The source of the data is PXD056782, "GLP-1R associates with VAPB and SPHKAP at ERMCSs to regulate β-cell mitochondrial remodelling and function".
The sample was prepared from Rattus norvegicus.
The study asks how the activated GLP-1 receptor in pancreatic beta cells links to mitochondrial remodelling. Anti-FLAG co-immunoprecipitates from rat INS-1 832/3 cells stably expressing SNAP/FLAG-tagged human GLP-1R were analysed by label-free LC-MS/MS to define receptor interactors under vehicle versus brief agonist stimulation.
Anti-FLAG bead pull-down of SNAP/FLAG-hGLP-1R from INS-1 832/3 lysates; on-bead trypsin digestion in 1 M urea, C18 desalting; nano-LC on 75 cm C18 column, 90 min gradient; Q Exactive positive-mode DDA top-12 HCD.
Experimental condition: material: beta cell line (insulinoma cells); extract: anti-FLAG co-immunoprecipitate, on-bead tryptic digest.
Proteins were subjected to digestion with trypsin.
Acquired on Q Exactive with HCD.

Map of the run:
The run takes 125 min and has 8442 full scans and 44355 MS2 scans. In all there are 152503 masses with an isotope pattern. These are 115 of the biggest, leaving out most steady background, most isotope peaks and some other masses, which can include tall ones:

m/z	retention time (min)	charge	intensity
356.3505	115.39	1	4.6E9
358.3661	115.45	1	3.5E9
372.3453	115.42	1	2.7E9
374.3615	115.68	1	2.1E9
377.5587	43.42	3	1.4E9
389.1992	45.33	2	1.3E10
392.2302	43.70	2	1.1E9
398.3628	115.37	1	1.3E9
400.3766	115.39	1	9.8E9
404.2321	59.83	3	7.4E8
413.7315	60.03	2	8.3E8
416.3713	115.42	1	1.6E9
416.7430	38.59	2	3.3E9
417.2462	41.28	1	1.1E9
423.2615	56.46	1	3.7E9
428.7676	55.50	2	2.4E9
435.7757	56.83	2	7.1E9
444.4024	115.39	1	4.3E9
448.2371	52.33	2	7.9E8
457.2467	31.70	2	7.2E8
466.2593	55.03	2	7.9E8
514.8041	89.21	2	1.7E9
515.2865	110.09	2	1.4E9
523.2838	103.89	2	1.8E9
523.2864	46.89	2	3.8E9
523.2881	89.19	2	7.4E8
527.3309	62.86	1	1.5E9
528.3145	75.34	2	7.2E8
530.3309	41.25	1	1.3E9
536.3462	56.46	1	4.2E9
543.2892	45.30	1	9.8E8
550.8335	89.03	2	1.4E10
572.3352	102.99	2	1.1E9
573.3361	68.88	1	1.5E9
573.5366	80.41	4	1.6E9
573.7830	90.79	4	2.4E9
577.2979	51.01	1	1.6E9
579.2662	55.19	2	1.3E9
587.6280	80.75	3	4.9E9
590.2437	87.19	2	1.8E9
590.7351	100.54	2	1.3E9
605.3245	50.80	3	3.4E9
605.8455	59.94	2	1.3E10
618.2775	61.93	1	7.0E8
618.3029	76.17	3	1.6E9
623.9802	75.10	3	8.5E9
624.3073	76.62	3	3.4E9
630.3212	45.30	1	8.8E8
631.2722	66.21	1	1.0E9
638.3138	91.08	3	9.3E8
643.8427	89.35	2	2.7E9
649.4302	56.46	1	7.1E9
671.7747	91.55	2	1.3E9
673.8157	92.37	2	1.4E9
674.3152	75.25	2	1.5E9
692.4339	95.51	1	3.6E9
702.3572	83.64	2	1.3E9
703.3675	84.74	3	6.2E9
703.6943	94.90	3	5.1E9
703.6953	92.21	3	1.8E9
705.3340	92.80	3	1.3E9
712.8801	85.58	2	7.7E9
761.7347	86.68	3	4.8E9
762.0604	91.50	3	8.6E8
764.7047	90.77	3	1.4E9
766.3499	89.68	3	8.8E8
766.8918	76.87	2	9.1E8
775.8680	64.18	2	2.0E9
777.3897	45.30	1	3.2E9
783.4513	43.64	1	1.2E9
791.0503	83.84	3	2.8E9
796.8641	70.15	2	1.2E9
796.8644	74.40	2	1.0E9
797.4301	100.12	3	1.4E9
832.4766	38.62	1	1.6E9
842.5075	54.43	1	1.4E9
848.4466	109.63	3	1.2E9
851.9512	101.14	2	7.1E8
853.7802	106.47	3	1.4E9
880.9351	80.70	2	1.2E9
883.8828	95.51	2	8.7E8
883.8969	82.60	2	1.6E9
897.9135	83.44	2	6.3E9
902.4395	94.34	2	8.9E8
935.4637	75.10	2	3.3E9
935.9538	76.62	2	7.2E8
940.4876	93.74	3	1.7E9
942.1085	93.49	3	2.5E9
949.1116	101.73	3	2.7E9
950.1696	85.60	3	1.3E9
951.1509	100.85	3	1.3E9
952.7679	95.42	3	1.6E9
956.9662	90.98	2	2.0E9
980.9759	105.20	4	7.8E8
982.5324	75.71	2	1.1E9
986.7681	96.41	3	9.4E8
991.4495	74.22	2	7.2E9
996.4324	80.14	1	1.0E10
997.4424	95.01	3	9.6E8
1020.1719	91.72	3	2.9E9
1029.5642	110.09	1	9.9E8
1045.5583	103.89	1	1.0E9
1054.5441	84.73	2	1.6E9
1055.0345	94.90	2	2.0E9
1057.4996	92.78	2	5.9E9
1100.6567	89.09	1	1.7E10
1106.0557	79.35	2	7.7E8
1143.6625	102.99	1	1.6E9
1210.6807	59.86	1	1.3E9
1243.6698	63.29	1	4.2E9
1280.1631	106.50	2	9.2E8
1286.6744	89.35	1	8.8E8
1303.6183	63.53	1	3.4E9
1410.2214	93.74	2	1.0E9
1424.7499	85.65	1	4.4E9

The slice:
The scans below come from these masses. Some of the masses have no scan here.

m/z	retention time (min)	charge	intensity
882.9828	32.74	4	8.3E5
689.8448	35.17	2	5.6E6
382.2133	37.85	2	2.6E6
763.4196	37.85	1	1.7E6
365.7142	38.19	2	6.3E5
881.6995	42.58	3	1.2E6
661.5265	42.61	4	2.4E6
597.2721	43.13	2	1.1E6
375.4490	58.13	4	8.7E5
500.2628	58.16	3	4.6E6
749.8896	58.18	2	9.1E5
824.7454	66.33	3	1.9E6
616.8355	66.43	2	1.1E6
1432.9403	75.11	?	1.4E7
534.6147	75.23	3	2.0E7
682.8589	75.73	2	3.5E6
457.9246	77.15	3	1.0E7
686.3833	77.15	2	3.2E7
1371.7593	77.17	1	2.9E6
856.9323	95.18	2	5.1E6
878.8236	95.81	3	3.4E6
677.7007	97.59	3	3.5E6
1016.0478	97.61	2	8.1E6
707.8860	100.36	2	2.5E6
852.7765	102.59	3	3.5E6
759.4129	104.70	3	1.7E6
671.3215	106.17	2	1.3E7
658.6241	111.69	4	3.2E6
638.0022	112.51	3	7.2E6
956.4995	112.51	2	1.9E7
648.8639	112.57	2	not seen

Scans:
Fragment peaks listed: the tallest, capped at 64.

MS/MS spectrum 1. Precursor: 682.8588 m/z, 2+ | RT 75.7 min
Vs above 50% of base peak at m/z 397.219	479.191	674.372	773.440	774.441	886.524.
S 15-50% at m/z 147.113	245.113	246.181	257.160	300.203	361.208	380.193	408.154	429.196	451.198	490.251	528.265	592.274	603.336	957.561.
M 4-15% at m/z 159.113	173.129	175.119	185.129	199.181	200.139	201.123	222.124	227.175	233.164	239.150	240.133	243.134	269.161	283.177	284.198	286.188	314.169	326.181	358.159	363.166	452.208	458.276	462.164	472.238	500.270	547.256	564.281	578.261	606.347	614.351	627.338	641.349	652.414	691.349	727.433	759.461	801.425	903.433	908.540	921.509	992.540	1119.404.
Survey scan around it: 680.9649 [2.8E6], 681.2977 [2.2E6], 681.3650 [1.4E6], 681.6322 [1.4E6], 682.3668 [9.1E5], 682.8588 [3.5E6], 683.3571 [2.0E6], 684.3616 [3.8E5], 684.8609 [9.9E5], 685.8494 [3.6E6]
Leading candidate: KQC(+47.98)ALVALEDVK, strong
Fragment matches: 147.113: y1, 185.129: int AL, 239.150: b2-H2O, 240.133: b2-NH3, 243.134: int LE, 246.181: y2, 257.160: b2, 284.198: int ALV, 314.169: int ALE, 358.159: int LED, 361.208: y3, 408.154: b3, 429.196: int ALED, 451.198: a4, 462.164: b4-NH3, 472.238: y4-H2O, 479.191: b4, 490.251: y4, 564.281: a5, 592.274: b5, 603.336: y5, 674.372: y6, 691.349: b6, 773.440: y7, 886.524: y8, 957.561: y9

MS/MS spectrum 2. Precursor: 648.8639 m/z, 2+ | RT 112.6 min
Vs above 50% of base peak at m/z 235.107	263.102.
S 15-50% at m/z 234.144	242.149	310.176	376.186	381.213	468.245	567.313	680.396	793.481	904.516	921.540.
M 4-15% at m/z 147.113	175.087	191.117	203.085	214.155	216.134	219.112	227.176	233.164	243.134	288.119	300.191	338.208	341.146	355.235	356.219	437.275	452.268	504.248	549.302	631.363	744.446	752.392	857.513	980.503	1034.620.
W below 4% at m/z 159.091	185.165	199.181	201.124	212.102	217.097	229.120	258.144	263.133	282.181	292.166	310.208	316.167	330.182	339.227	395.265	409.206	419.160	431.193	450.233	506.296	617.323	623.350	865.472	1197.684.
Leading candidate: DFLQIIVSFSK, very strong
Fragment matches: 147.113: y1, 199.181: int II-CO, 214.155: int LQ-CO, 216.134: y2-H2O, 227.176: int II, 234.144: y2, 235.107: a2, 242.149: int LQ, 263.102: b2, 282.181: int IVS-H2O, 300.191: int IVS, 355.235: int LQI, 376.186: b3, 381.213: y3, 450.233: y4-H2O, 452.268: y8-H2O++, 468.245: y4, 504.248: b4, 549.302: y5-H2O, 567.313: y5, 617.323: b5, 680.396: y6, 793.481: y7, 904.516: y8-NH3, 921.540: y8, 1034.620: y9

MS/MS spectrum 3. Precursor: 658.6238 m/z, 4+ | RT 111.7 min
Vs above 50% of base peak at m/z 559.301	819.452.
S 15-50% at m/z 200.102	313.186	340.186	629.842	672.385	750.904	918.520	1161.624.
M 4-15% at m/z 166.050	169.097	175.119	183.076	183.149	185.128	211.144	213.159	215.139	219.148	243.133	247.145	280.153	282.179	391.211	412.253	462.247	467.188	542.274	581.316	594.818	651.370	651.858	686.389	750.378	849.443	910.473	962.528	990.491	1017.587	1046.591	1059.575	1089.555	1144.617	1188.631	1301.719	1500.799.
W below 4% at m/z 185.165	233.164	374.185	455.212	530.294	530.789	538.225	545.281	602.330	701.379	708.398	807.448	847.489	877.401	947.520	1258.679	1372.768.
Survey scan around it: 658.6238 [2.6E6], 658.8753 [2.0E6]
Leading candidate: AQLVVIAHDVDPIELVVFLPALCR isolated at M+1, very strong
Fragment matches: 169.097: int PA, 175.119: y1, 183.076: b2-NH3, 183.149: int PI-CO, 185.128: int IA, 185.165: int LV-CO, 200.102: b2, 211.144: int PI, 213.159: int LV, 215.139: int IE-CO, 219.148: int VF-CO, 243.133: int IE, 247.145: int VF, 280.153: y5++, 282.179: int LPA, 313.186: b3, 340.186: int PIE, 374.185: y3-NH3, 391.211: y3, 412.253: b4, 455.212: int DPIE, 462.247: y4, 467.188: int HDVD, 542.274: y5-NH3, 559.301: y5, 581.316: b11++, 629.842: b12++, 672.385: y6, 686.389: b13++, 750.904: b14++, 807.448: b15++, 819.452: y7, 918.520: y8, 947.520: b9, 1017.587: y9, 1046.591: b10, 1161.624: b11, 1258.679: b12, 1500.799: b14

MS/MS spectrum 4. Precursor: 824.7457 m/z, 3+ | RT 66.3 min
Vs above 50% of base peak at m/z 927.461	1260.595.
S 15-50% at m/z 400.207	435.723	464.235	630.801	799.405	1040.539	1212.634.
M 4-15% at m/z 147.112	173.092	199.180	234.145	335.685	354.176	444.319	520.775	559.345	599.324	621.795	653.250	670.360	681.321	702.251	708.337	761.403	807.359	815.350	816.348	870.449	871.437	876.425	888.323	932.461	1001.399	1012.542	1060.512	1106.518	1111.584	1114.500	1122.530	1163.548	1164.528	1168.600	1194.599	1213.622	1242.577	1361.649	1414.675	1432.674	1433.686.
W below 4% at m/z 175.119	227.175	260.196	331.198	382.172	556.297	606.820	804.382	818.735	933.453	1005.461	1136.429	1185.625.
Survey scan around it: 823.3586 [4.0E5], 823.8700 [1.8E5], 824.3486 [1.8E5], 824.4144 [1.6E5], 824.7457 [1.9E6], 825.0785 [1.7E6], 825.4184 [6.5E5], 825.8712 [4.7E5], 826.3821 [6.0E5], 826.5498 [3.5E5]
Leading candidate: RAAAASAAEAGIATPGTEDSDDALLK, very strong
Fragment matches: 147.112: y1, 173.092: int AT, 199.180: int LL-CO, 227.175: int LL, 260.196: y2, 335.685: b8++, 400.207: b9++, 435.723: b10++, 444.319: y4, 464.235: b11++, 520.775: b12++, 556.297: b13++, 559.345: y5, 599.324: b7, 606.820: b14++, 621.795: y12-H2O++, 630.801: y12++, 670.360: b8, 681.321: y13++, 708.337: y14-NH3++, 761.403: y7, 799.405: b9, 818.735: precursor-H2O+++, 870.449: b10, 876.425: y8, 927.461: b11, 1005.461: y9, 1040.539: b12, 1106.518: y10, 1111.584: b13, 1163.548: y11, 1212.634: b14, 1242.577: y12-H2O, 1260.595: y12, 1361.649: y13, 1414.675: y14-H2O, 1432.674: y14, 1433.686: y14 M+1

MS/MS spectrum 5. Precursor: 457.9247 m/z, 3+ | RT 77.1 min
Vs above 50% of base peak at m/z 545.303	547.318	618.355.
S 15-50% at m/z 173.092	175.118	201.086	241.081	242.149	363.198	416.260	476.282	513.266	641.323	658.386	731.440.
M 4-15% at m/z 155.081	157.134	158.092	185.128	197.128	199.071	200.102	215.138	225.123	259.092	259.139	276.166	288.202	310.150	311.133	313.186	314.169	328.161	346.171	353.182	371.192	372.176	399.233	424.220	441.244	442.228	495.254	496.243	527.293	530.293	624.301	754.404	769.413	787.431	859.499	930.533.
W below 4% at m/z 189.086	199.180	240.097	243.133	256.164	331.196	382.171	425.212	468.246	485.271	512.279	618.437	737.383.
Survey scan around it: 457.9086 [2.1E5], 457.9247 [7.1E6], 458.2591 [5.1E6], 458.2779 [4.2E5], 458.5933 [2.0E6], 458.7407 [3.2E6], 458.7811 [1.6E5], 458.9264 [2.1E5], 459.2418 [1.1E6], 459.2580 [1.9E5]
Leading candidate: AELQAQLAALSTR, very strong
Fragment matches: 157.134: int LA-CO, 158.092: y1-NH3, 173.092: a2, 175.118: y1, 185.128: int LA, 189.086: int ST, 200.102: int QA, 201.086: b2, 215.138: int EL-CO, 225.123: int EL-H2O, 242.149: int LQ, 243.133: int EL, 256.164: int LAA, 259.139: y2-NH3, 276.166: y2, 313.186: int LQA, 314.169: b3, 328.161: int QAQ, 346.171: y3-NH3, 353.182: int ELQ-H2O, 363.198: y3, 371.192: int ELQ, 424.220: b4-H2O, 441.244: int LQAQ, 442.228: b4, 476.282: y4, 485.271: a5, 495.254: b5-H2O, 496.243: b5-NH3, 513.266: b5, 530.293: y5-NH3, 547.318: y5, 618.355: y6, 624.301: b6-NH3, 641.323: b6, 731.440: y7, 737.383: b7-NH3, 754.404: b7, 859.499: y8, 930.533: y9

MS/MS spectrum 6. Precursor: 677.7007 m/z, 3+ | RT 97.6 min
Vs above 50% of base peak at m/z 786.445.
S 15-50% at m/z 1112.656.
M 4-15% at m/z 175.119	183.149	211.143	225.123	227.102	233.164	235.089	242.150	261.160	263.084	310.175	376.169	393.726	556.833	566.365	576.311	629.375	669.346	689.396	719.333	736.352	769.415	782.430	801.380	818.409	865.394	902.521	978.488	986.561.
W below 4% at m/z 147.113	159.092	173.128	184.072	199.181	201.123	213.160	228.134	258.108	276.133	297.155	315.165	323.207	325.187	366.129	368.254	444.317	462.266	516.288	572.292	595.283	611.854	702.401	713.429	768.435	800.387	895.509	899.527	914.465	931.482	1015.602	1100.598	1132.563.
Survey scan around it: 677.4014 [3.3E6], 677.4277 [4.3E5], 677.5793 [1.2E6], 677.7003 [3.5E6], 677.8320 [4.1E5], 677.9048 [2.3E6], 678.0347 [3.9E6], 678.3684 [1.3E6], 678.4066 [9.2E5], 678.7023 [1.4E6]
Leading candidate: LFQENSVLNSLPLNSLSR, very strong
Fragment matches: 173.128: int SL-CO, 175.119: y1, 183.149: int LP-CO, 201.123: int SL, 211.143: int LP, 213.160: int VL, 228.134: int LN, 233.164: a2, 258.108: int QE, 261.160: b2, 276.133: int FQ, 297.155: int LNS-H2O, 315.165: int LNS, 325.187: int PLN, 393.726: y7++, 462.266: y4, 576.311: y5, 689.396: y6, 719.333: b6, 768.435: y7-H2O, 769.415: y7-NH3, 786.445: y7, 800.387: b7-H2O, 801.380: b7-NH3, 818.409: b7, 899.527: y8, 914.465: b8-NH3, 931.482: b8, 986.561: y9, 1100.598: y10, 1132.563: b10

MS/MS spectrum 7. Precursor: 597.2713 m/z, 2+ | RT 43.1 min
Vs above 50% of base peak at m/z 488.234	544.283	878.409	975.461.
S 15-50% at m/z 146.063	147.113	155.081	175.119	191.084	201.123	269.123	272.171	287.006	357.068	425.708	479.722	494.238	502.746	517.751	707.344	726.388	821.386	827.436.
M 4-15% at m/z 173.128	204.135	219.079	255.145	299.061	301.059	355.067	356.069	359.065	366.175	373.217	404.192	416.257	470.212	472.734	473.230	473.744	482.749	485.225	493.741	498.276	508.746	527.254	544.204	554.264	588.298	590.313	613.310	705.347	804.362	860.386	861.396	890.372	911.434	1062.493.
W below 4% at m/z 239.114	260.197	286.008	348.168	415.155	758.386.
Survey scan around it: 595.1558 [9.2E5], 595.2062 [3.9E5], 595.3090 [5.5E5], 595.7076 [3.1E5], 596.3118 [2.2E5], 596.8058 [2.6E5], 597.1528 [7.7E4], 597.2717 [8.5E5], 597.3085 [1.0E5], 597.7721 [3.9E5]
Leading candidate: MSPGNYGNTPR, very strong
Fragment matches: 155.081: int PG, 175.119: y1, 191.084: a2, 219.079: b2, 255.145: y2-NH3, 269.123: int PGN, 272.171: y2, 373.217: y3, 479.722: y9-NH3++, 488.234: y9++, 527.254: y5-NH3, 544.283: y5, 707.344: y6, 804.362: y7-NH3, 821.386: y7, 878.409: y8, 975.461: y9, 1062.493: y10

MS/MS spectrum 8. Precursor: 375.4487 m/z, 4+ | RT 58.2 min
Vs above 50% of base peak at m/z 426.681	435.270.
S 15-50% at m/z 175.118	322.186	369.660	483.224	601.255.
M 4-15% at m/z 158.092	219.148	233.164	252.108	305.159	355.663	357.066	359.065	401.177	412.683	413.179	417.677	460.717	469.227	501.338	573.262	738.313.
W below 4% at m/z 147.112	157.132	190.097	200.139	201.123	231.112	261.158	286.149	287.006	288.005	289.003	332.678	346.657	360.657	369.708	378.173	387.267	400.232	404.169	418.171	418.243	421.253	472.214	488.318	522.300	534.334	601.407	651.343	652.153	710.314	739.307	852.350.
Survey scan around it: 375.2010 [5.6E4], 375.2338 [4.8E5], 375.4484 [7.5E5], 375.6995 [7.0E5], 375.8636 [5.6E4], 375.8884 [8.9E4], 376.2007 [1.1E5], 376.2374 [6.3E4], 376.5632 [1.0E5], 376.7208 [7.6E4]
Leading candidate: REDAEHNLVLFR, very strong
Fragment matches: 158.092: y1-NH3, 175.118: y1, 233.164: int LF-CO, 252.108: int HN, 261.158: int LF, 286.149: b2, 305.159: y2-NH3, 322.186: y2, 360.657: b6-H2O++, 369.660: b6++, 401.177: b3, 417.677: b7-H2O++, 418.171: b7-NH3++, 418.243: y3-NH3, 426.681: b7++, 435.270: y3, 472.214: b4, 483.224: b8++, 534.334: y4, 573.262: a5, 601.255: b5, 710.314: a6, 738.313: b6, 852.350: b7

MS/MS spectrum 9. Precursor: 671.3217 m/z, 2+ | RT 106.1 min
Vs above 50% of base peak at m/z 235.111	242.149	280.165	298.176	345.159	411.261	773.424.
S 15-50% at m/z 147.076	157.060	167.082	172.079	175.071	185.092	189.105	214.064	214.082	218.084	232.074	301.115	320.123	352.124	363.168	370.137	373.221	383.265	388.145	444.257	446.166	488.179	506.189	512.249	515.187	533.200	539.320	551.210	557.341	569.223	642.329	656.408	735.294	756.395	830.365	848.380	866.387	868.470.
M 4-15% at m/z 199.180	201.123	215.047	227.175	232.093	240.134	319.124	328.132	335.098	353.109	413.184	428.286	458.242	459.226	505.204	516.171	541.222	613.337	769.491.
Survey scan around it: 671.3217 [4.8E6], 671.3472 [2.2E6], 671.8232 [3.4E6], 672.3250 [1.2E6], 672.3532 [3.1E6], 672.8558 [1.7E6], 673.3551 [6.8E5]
Leading candidate: SSGSSYPSLLQCL, very strong
Fragment matches: 147.076: a2, 157.060: b2-H2O, 175.071: b2, 214.082: b3-H2O, 232.093: b3, 235.111: y2, 280.165: int PSL-H2O, 298.176: int PSL, 301.115: b4-H2O, 319.124: b4, 345.159: y3-H2O, 363.168: y3, 388.145: b5-H2O, 411.261: int PSLL, 458.242: y4-H2O, 459.226: y4-NH3, 539.320: int PSLLQ, 541.222: a6, 551.210: b6-H2O, 569.223: b6, 642.329: int PSLLQC, 735.294: b8-H2O, 756.395: y7-NH3, 773.424: y7, 848.380: b9-H2O, 866.387: b9

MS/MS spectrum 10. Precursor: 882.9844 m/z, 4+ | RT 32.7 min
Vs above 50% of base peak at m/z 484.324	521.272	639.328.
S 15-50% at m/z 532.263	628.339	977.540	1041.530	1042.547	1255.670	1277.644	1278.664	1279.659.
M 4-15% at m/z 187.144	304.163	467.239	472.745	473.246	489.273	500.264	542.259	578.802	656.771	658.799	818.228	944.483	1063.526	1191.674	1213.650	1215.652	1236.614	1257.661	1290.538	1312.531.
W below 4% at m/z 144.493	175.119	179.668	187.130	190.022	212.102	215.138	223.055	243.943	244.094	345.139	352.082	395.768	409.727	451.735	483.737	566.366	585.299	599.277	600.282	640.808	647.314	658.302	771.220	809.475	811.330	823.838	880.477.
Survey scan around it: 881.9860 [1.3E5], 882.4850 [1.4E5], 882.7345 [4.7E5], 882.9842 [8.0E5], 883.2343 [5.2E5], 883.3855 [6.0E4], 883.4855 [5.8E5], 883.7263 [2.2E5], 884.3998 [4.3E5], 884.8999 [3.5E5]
Leading candidate: unknown

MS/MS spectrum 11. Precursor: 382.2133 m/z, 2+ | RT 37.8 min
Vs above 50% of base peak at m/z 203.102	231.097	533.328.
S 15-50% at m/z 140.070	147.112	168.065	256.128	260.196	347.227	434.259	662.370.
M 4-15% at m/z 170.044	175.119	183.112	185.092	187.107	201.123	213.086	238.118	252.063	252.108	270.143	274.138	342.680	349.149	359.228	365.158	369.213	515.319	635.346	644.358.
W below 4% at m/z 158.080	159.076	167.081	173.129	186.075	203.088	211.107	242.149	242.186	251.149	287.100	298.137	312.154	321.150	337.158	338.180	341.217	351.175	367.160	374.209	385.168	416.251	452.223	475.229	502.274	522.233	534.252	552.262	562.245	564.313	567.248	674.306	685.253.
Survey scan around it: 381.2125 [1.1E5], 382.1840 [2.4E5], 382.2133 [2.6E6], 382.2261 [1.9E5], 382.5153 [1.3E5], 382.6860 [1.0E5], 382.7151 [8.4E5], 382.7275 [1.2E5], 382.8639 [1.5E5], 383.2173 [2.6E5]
Leading candidate: TEVSSLK, very strong
Fragment matches: 147.112: y1, 173.129: int SL-CO, 183.112: int SL-H2O, 187.107: int VS, 201.123: int SL, 203.102: a2, 213.086: b2-H2O, 231.097: b2, 242.186: y2-H2O, 256.128: int VSS-H2O, 260.196: y2, 274.138: int VSS, 312.154: b3-H2O, 347.227: y3, 416.251: y4-H2O, 434.259: y4, 515.319: y5-H2O, 533.328: y5, 644.358: y6-H2O, 662.370: y6

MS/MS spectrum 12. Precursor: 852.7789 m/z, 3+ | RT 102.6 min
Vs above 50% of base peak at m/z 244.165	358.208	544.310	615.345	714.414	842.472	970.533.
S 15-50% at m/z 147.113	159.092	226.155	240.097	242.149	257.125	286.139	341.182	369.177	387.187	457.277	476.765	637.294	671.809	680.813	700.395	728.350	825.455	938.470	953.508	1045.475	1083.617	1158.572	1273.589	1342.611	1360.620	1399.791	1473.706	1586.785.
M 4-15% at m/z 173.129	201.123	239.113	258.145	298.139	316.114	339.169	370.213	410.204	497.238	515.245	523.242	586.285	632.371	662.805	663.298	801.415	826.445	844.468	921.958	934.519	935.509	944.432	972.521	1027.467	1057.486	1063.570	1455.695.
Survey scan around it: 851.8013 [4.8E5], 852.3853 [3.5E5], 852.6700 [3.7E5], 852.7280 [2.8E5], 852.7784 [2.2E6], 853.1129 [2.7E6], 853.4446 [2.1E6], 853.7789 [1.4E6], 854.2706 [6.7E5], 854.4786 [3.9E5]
Leading candidate: DGLTQADKDTLDSLLQQVASVNPK, very strong
Fragment matches: 147.113: y1, 173.129: int SL-CO, 201.123: int SL, 226.155: y2-H2O, 242.149: int LQ, 244.165: y2, 257.125: int QQ, 258.145: a3, 286.139: b3, 341.182: y3-NH3, 358.208: y3, 369.177: b4-H2O, 387.187: b4, 457.277: y4, 476.765: y9-H2O++, 497.238: b5-H2O, 515.245: b5, 523.242: b10++, 544.310: y5, 586.285: b6, 615.345: y6, 637.294: b12++, 671.809: b13-H2O++, 680.813: b13++, 714.414: y7, 728.350: b14-H2O++, 842.472: y8, 921.958: b17++, 944.432: b9, 953.508: y9-NH3, 970.533: y9, 1027.467: b10-H2O, 1045.475: b10, 1083.617: y10, 1158.572: b11, 1273.589: b12, 1342.611: b13-H2O, 1360.620: b13, 1455.695: b14-H2O, 1473.706: b14, 1586.785: b15

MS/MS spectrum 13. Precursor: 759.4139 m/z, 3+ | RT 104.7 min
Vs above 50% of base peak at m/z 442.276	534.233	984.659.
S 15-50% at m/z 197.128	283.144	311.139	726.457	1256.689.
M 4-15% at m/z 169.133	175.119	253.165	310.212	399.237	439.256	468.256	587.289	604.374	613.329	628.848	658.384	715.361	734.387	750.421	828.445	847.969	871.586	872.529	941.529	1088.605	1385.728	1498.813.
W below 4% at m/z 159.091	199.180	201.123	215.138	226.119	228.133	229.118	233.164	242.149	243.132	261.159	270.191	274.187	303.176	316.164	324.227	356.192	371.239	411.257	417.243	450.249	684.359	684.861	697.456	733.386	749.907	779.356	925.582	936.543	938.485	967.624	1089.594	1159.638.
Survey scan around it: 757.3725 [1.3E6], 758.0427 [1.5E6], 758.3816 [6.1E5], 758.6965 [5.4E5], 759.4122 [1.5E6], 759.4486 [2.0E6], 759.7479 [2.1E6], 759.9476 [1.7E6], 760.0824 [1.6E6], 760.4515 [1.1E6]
Leading candidate: YFLGTPVLEPAFIIQHFAGR, very strong
Fragment matches: 175.119: y1, 283.144: a2, 303.176: y3, 310.212: int PVL, 311.139: b2, 316.164: int PAF, 411.257: int TPVL, 439.256: int PVLE, 450.249: y4, 628.848: y11++, 684.359: y12-H2O++, 684.861: y12-NH3++, 715.361: y6, 749.907: y13++, 828.445: y7, 847.969: y15++, 941.529: y8, 1088.605: y9, 1159.638: y10, 1256.689: y11, 1385.728: y12, 1498.813: y13

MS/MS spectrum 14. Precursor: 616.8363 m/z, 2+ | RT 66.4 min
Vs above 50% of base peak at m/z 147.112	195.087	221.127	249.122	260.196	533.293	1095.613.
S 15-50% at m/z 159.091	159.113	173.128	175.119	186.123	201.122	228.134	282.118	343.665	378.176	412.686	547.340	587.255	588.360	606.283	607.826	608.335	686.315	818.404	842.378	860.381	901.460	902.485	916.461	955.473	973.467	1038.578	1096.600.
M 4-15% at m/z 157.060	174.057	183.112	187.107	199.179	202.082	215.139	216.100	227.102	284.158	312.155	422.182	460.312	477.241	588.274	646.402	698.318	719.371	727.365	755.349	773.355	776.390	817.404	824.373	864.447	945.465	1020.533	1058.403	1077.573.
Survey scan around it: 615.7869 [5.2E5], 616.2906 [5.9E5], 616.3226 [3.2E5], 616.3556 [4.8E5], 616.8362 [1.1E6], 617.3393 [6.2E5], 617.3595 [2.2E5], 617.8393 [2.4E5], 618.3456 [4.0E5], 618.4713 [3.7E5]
Leading candidate: HGSASFVSSLLK, very strong
Fragment matches: 147.112: y1, 159.113: int VS-CO, 173.128: int SL-CO, 183.112: int SL-H2O, 187.107: int VS, 195.087: b2, 201.122: int SL, 260.196: y2, 282.118: b3, 343.665: b7++, 378.176: b8-H2O++, 422.182: b5-H2O, 460.312: y4, 547.340: y5, 587.255: b6, 607.826: precursor-H2O++, 646.402: y6, 686.315: b7, 755.349: b8-H2O, 773.355: b8, 842.378: b9-H2O, 860.381: b9, 955.473: b10-H2O, 973.467: b10, 1038.578: y10, 1077.573: y11-H2O, 1095.613: y11

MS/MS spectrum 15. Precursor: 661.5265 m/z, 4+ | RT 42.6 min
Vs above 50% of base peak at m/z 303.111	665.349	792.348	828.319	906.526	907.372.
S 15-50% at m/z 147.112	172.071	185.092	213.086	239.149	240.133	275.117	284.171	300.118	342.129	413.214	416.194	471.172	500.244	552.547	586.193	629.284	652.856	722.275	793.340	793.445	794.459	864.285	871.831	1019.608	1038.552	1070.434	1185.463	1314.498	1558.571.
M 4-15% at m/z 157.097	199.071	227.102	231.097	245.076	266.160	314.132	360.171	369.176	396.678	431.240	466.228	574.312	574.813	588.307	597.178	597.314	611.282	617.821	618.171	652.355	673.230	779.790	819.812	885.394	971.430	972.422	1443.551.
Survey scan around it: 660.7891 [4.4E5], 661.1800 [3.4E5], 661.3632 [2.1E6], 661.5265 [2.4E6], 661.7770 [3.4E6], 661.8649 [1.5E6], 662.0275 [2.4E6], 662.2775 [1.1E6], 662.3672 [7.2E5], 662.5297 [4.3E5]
Leading candidate: QKPESTTESPDEEDYDYESHEK, very strong
Fragment matches: 147.112: y1, 157.097: int SP-CO, 185.092: int SP, 213.086: int PD, 227.102: int PE, 231.097: int TE, 239.149: b2-H2O, 240.133: b2-NH3, 245.076: int DE, 300.118: int SPD, 314.132: int PES, 342.129: int PDE, 396.678: y6++, 413.214: y3, 466.228: b4-NH3, 471.172: int PDEE, 500.244: y4, 552.547: y13+++, 586.193: int PDEED, 611.282: y5-H2O, 629.284: y5, 722.275: y11++, 779.790: y12++, 792.348: y6, 819.812: y13-NH3++, 828.319: y13++, 871.831: y14++, 907.372: y7, 971.430: b9-NH3, 1070.434: y8, 1185.463: y9, 1314.498: y10, 1443.551: y11, 1558.571: y12

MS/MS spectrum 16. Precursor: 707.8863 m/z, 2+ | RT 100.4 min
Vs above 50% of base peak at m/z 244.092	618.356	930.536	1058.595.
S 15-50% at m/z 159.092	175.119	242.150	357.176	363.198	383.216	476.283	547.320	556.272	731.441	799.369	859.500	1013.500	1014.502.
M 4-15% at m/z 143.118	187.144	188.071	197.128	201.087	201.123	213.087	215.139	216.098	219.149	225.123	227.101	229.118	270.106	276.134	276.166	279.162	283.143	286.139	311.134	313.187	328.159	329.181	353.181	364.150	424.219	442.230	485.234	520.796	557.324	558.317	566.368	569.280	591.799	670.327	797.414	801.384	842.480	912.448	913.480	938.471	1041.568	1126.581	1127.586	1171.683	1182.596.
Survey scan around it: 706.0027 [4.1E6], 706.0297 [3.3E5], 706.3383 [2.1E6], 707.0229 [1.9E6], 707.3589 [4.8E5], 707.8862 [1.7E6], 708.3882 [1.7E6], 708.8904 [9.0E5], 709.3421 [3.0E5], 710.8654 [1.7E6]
Relative to scan 5, the neutral mass is about 43.01 Da heavier. Shared peaks include that scan's y2, y3, y4, y5, y6, y7, y8 and y9. Shifted by that mass: scan 5's b2 to 244.092, b3 to 357.176, b4 to 485.234, b5 to 556.272, b7 to 797.414.
Leading candidate: (+43.01)-AELQAQLAALSTR, strong
Fragment matches: 175.119: y1, 201.123: int LS, 216.098: a2, 242.150: int LQ, 244.092: b2, 276.166: y2, 313.187: int LQA, 328.159: int QAQ, 329.181: a3, 357.176: b3, 363.198: y3, 442.230: int ELQA, 476.283: y4, 485.234: b4, 520.796: y10-H2O++, 547.320: y5, 556.272: b5, 618.356: y6, 731.441: y7, 797.414: b7, 842.480: y8-NH3, 859.500: y8, 930.536: y9, 1041.568: y10-NH3, 1058.595: y10, 1171.683: y11

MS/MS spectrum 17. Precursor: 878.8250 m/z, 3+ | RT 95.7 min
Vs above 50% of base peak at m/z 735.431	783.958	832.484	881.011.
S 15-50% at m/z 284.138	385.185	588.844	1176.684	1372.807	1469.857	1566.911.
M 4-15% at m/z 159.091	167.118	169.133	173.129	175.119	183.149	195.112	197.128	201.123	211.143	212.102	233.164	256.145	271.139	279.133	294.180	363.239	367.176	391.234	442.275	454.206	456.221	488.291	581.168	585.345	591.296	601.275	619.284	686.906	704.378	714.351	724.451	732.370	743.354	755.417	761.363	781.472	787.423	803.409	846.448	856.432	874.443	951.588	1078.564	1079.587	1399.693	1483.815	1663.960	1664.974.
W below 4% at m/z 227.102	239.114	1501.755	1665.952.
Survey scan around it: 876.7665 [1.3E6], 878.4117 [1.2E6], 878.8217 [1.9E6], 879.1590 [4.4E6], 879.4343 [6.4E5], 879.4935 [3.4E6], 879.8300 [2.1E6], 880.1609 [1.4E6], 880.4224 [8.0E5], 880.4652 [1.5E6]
Leading candidate: AAPWTSFLPPPPPVPGAGLGPGKPGLR, strong
Fragment matches: 159.091: imm W, 167.118: int PP-CO, 169.133: int PV-CO, 175.119: y1, 183.149: int LP-CO, 195.112: int PP, 197.128: int PV, 211.143: int LP, 212.102: int GPG, 256.145: int PW-CO, 284.138: int PW, 294.180: int PPV, 367.176: int PWT-H2O, 385.185: int PWT, 391.234: y8++, 442.275: y4, 456.221: int APWT, 588.844: y13++, 619.284: int PWTSF, 686.906: y15++, 724.451: y7, 732.370: int PWTSFL, 735.431: y16++, 743.354: b7-H2O, 761.363: b7, 781.472: y8, 783.958: y17++, 832.484: y18++, 846.448: a8, 856.432: b8-H2O, 874.443: b8, 881.011: y19++, 1176.684: y13, 1372.807: y15, 1469.857: y16, 1566.911: y17, 1663.960: y18, 1664.974: y18 M+1

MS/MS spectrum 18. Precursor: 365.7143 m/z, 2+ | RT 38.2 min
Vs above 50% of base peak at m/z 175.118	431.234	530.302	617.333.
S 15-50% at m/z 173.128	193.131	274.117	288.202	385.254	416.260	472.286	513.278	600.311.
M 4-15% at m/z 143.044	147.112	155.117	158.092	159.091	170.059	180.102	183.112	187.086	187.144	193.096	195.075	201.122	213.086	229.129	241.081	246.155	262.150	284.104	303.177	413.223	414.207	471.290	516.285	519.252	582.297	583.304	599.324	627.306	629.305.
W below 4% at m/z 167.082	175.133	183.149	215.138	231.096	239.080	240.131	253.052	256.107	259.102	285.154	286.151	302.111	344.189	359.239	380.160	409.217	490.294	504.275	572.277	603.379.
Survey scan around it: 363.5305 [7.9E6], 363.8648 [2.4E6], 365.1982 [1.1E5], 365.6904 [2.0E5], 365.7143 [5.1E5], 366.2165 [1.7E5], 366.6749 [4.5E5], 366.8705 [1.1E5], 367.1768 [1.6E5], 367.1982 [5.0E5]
Leading candidate: LSNGLAR, very strong
Fragment matches: 158.092: y1-NH3, 173.128: a2, 175.118: y1, 183.112: b2-H2O, 201.122: b2, 229.129: y2-NH3, 246.155: y2, 259.102: int SNG, 285.154: int NGL, 359.239: y3, 416.260: y4, 513.278: y5-NH3, 530.302: y5, 599.324: y6-H2O, 600.311: y6-NH3, 617.333: y6

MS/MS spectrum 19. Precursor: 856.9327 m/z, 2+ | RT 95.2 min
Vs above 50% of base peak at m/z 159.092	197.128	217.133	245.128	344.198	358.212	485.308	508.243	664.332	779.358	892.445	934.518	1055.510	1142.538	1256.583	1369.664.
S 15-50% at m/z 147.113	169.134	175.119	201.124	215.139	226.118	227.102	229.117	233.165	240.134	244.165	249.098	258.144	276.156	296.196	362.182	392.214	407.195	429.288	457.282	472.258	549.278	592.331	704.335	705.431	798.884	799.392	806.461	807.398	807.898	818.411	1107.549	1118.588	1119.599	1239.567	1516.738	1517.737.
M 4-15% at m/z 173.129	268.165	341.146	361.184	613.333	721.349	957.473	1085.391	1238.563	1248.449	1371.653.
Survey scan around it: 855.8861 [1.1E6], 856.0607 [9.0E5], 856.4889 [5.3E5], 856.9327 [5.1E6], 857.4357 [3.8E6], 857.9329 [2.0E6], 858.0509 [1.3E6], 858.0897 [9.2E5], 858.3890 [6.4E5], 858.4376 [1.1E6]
Leading candidate: VPFLNSYIDGVTMEK, very strong
Fragment matches: 147.113: y1, 169.134: a2, 173.129: int VT-CO, 197.128: b2, 201.124: int VT, 217.133: int PF-CO, 229.117: int ID, 245.128: int PF, 258.144: y2-H2O, 276.156: y2, 344.198: b3, 358.212: int PFL, 407.195: y3, 429.288: a4, 457.282: b4, 472.258: int PFLN, 508.243: y4, 664.332: y6, 779.358: y7, 798.884: y14-NH3++, 799.392: y14-NH3++ M+1, 807.398: y14++, 807.898: y14++ M+1, 892.445: y8, 1055.510: y9, 1142.538: y10, 1238.563: y11-H2O, 1239.567: y11-NH3, 1256.583: y11, 1369.664: y12, 1516.738: y13, 1517.737: y13 M+1

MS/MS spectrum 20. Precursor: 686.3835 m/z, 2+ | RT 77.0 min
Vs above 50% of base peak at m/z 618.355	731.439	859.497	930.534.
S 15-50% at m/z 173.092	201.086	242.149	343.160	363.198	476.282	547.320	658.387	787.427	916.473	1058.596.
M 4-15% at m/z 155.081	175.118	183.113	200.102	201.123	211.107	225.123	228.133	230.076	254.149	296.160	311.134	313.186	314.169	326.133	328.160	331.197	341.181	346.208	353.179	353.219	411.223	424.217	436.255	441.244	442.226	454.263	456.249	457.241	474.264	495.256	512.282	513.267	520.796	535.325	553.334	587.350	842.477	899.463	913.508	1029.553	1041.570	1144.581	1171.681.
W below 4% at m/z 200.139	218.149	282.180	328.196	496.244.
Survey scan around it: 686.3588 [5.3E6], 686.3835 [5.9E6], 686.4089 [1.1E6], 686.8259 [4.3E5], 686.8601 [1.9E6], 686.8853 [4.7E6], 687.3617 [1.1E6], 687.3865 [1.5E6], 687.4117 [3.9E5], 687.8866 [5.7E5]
The same neutral mass as scan 5, at another charge and at about the same time. Shared peaks include that scan's y1, y3, y4, y5, y6, y7, y8 and y9.
Leading candidate: AELQAQLAALSTR, very strong
Fragment matches: 173.092: a2, 175.118: y1, 183.113: int LS-H2O, 200.102: int QA, 201.086: b2, 201.123: int LS, 242.149: int LQ, 296.160: b3-H2O, 313.186: int LQA, 314.169: b3, 328.160: int QAQ, 363.198: y3, 424.217: b4-H2O, 441.244: int LQAQ, 442.226: b4, 476.282: y4, 495.256: b5-H2O, 496.244: b5-NH3, 513.267: b5, 520.796: y10-H2O++, 547.320: y5, 618.355: y6, 731.439: y7, 842.477: y8-NH3, 859.497: y8, 913.508: y9-NH3, 930.534: y9, 1041.570: y10-NH3, 1058.596: y10, 1171.681: y11

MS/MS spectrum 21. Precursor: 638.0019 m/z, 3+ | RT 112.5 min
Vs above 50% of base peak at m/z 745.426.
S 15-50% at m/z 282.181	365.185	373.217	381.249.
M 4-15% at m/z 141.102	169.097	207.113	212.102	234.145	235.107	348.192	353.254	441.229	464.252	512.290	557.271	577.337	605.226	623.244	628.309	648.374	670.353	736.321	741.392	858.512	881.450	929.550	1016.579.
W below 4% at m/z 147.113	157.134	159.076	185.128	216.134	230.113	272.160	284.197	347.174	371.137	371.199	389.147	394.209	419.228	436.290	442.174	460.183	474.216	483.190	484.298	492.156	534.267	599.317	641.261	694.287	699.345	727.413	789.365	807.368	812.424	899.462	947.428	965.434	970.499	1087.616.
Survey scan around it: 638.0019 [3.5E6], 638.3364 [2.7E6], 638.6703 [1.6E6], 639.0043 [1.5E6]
Leading candidate: YAIC(+31.99)SALAASALPALVMSK, strong
Fragment matches: 141.102: int PA-CO, 147.113: y1, 157.134: int AI-CO, 159.076: int SA, 169.097: int PA, 185.128: int AI, 207.113: a2, 212.102: int AAS-H2O, 216.134: y2-H2O, 230.113: int AAS, 234.145: y2, 235.107: b2, 272.160: int SAL, 282.181: int ALP, 284.197: int ALV, 347.174: y3-H2O, 348.192: b3, 365.185: y3, 373.217: y7++, 381.249: int PALV, 464.252: y4, 483.190: b4, 512.290: int PALVM, 577.337: y5, 623.244: b6-H2O, 641.261: b6, 648.374: y6, 727.413: y7-H2O, 745.426: y7, 807.368: b8-H2O, 858.512: y8, 929.550: y9, 965.434: b10-H2O, 1016.579: y10, 1087.616: y11

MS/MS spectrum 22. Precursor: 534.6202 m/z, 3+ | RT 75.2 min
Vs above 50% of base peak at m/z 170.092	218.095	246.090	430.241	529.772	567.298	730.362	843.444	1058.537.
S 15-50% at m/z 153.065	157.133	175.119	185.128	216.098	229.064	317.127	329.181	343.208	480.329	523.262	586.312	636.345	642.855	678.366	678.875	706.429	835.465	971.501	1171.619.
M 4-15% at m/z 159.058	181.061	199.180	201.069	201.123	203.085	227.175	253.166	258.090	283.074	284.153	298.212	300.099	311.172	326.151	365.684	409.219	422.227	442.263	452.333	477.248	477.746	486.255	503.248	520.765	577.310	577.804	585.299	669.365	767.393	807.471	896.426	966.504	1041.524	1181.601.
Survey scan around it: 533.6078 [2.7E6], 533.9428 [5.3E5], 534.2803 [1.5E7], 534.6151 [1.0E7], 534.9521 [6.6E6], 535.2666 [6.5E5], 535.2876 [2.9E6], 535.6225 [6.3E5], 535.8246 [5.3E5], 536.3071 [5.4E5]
Leading candidate: IRPLPEEMLNYAR, strong
Fragment matches: 175.119: y1, 253.166: b2-NH3, 409.219: y3, 452.333: a4, 480.329: b4, 523.262: y4, 636.345: y5, 706.429: b6, 767.393: y6, 807.471: a7, 835.465: b7, 896.426: y7, 966.504: b8
Probably co-isolated: NMALLSQLYHSPAR (3+), giving 246.090: b2, 317.127: b3, 343.208: y3, 430.241: y4, 567.298: y5, 730.362: y6, 843.444: y7, 971.501: y8, 1058.537: y9, 1171.619: y10

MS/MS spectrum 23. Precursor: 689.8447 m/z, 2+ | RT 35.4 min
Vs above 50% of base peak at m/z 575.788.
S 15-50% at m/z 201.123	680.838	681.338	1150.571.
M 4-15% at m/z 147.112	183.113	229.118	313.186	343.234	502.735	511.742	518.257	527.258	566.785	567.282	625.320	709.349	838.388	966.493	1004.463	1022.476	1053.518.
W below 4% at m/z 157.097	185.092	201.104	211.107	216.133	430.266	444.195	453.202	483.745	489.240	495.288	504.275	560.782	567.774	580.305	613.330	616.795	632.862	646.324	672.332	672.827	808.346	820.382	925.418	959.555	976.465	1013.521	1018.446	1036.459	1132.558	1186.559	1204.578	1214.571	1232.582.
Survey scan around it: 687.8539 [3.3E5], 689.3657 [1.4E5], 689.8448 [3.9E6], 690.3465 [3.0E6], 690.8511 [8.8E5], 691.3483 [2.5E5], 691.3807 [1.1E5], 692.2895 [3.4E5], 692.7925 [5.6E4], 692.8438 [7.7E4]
Leading candidate: EVPSKEEQSPVK with a sodium ion in place of a proton (+21.982 Da); the site is not settled, strong
Fragment matches: 147.112: y1, 157.097: int PS-CO, 185.092: int PS, 201.123: a2, 211.107: b2-H2O, 216.133: int SK, 229.118: b2, 313.186: int PSK, 343.234: y3, 430.266: y4, 483.745: y8++, 518.257: y9-H2O++, 527.258: y9++, 566.785: y10-H2O++, 567.282: y10-NH3++, 575.788: y10++, 616.795: b11++, 625.320: y11++, 680.838: precursor-H2O++, 681.338: precursor-NH3++, 709.349: y6, 820.382: y7-H2O, 838.388: y7, 966.493: y8, 1018.446: b9-H2O, 1036.459: b9, 1053.518: y9, 1132.558: y10-H2O, 1150.571: y10, 1204.578: a11, 1214.571: b11-H2O, 1232.582: b11

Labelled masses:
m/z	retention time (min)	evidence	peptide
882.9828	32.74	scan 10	unknown
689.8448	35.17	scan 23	EVPSKEEQSPVK and a sodium ion in place of a proton (+21.982 Da), position not fixed by the fragments
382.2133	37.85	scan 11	TEVSSLK
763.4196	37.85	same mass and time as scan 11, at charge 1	TEVSSLK
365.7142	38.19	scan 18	LSNGLAR
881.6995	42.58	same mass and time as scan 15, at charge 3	QKPESTTESPDEEDYDYESHEK
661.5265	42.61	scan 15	QKPESTTESPDEEDYDYESHEK
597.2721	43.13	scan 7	MSPGNYGNTPR
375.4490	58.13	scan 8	REDAEHNLVLFR
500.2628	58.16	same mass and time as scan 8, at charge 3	REDAEHNLVLFR
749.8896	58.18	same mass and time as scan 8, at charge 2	REDAEHNLVLFR
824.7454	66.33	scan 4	RAAAASAAEAGIATPGTEDSDDALLK
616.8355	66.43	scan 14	HGSASFVSSLLK
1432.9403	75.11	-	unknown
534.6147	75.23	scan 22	IRPLPEEMLNYAR
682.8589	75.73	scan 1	KQC(+47.98)ALVALEDVK
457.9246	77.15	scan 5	AELQAQLAALSTR
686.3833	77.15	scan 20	AELQAQLAALSTR
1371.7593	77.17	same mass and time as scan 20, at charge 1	AELQAQLAALSTR
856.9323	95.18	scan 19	VPFLNSYIDGVTMEK
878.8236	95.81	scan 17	AAPWTSFLPPPPPVPGAGLGPGKPGLR
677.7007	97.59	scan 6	LFQENSVLNSLPLNSLSR
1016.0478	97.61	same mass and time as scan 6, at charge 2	LFQENSVLNSLPLNSLSR
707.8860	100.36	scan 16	(+43.01)-AELQAQLAALSTR
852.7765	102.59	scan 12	DGLTQADKDTLDSLLQQVASVNPK
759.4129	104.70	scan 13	YFLGTPVLEPAFIIQHFAGR
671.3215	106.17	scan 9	SSGSSYPSLLQCL
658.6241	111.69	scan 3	AQLVVIAHDVDPIELVVFLPALCR isolated at M+1
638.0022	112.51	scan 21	YAIC(+31.99)SALAASALPALVMSK
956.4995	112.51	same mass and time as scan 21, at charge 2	YAIC(+31.99)SALAASALPALVMSK
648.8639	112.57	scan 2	DFLQIIVSFSK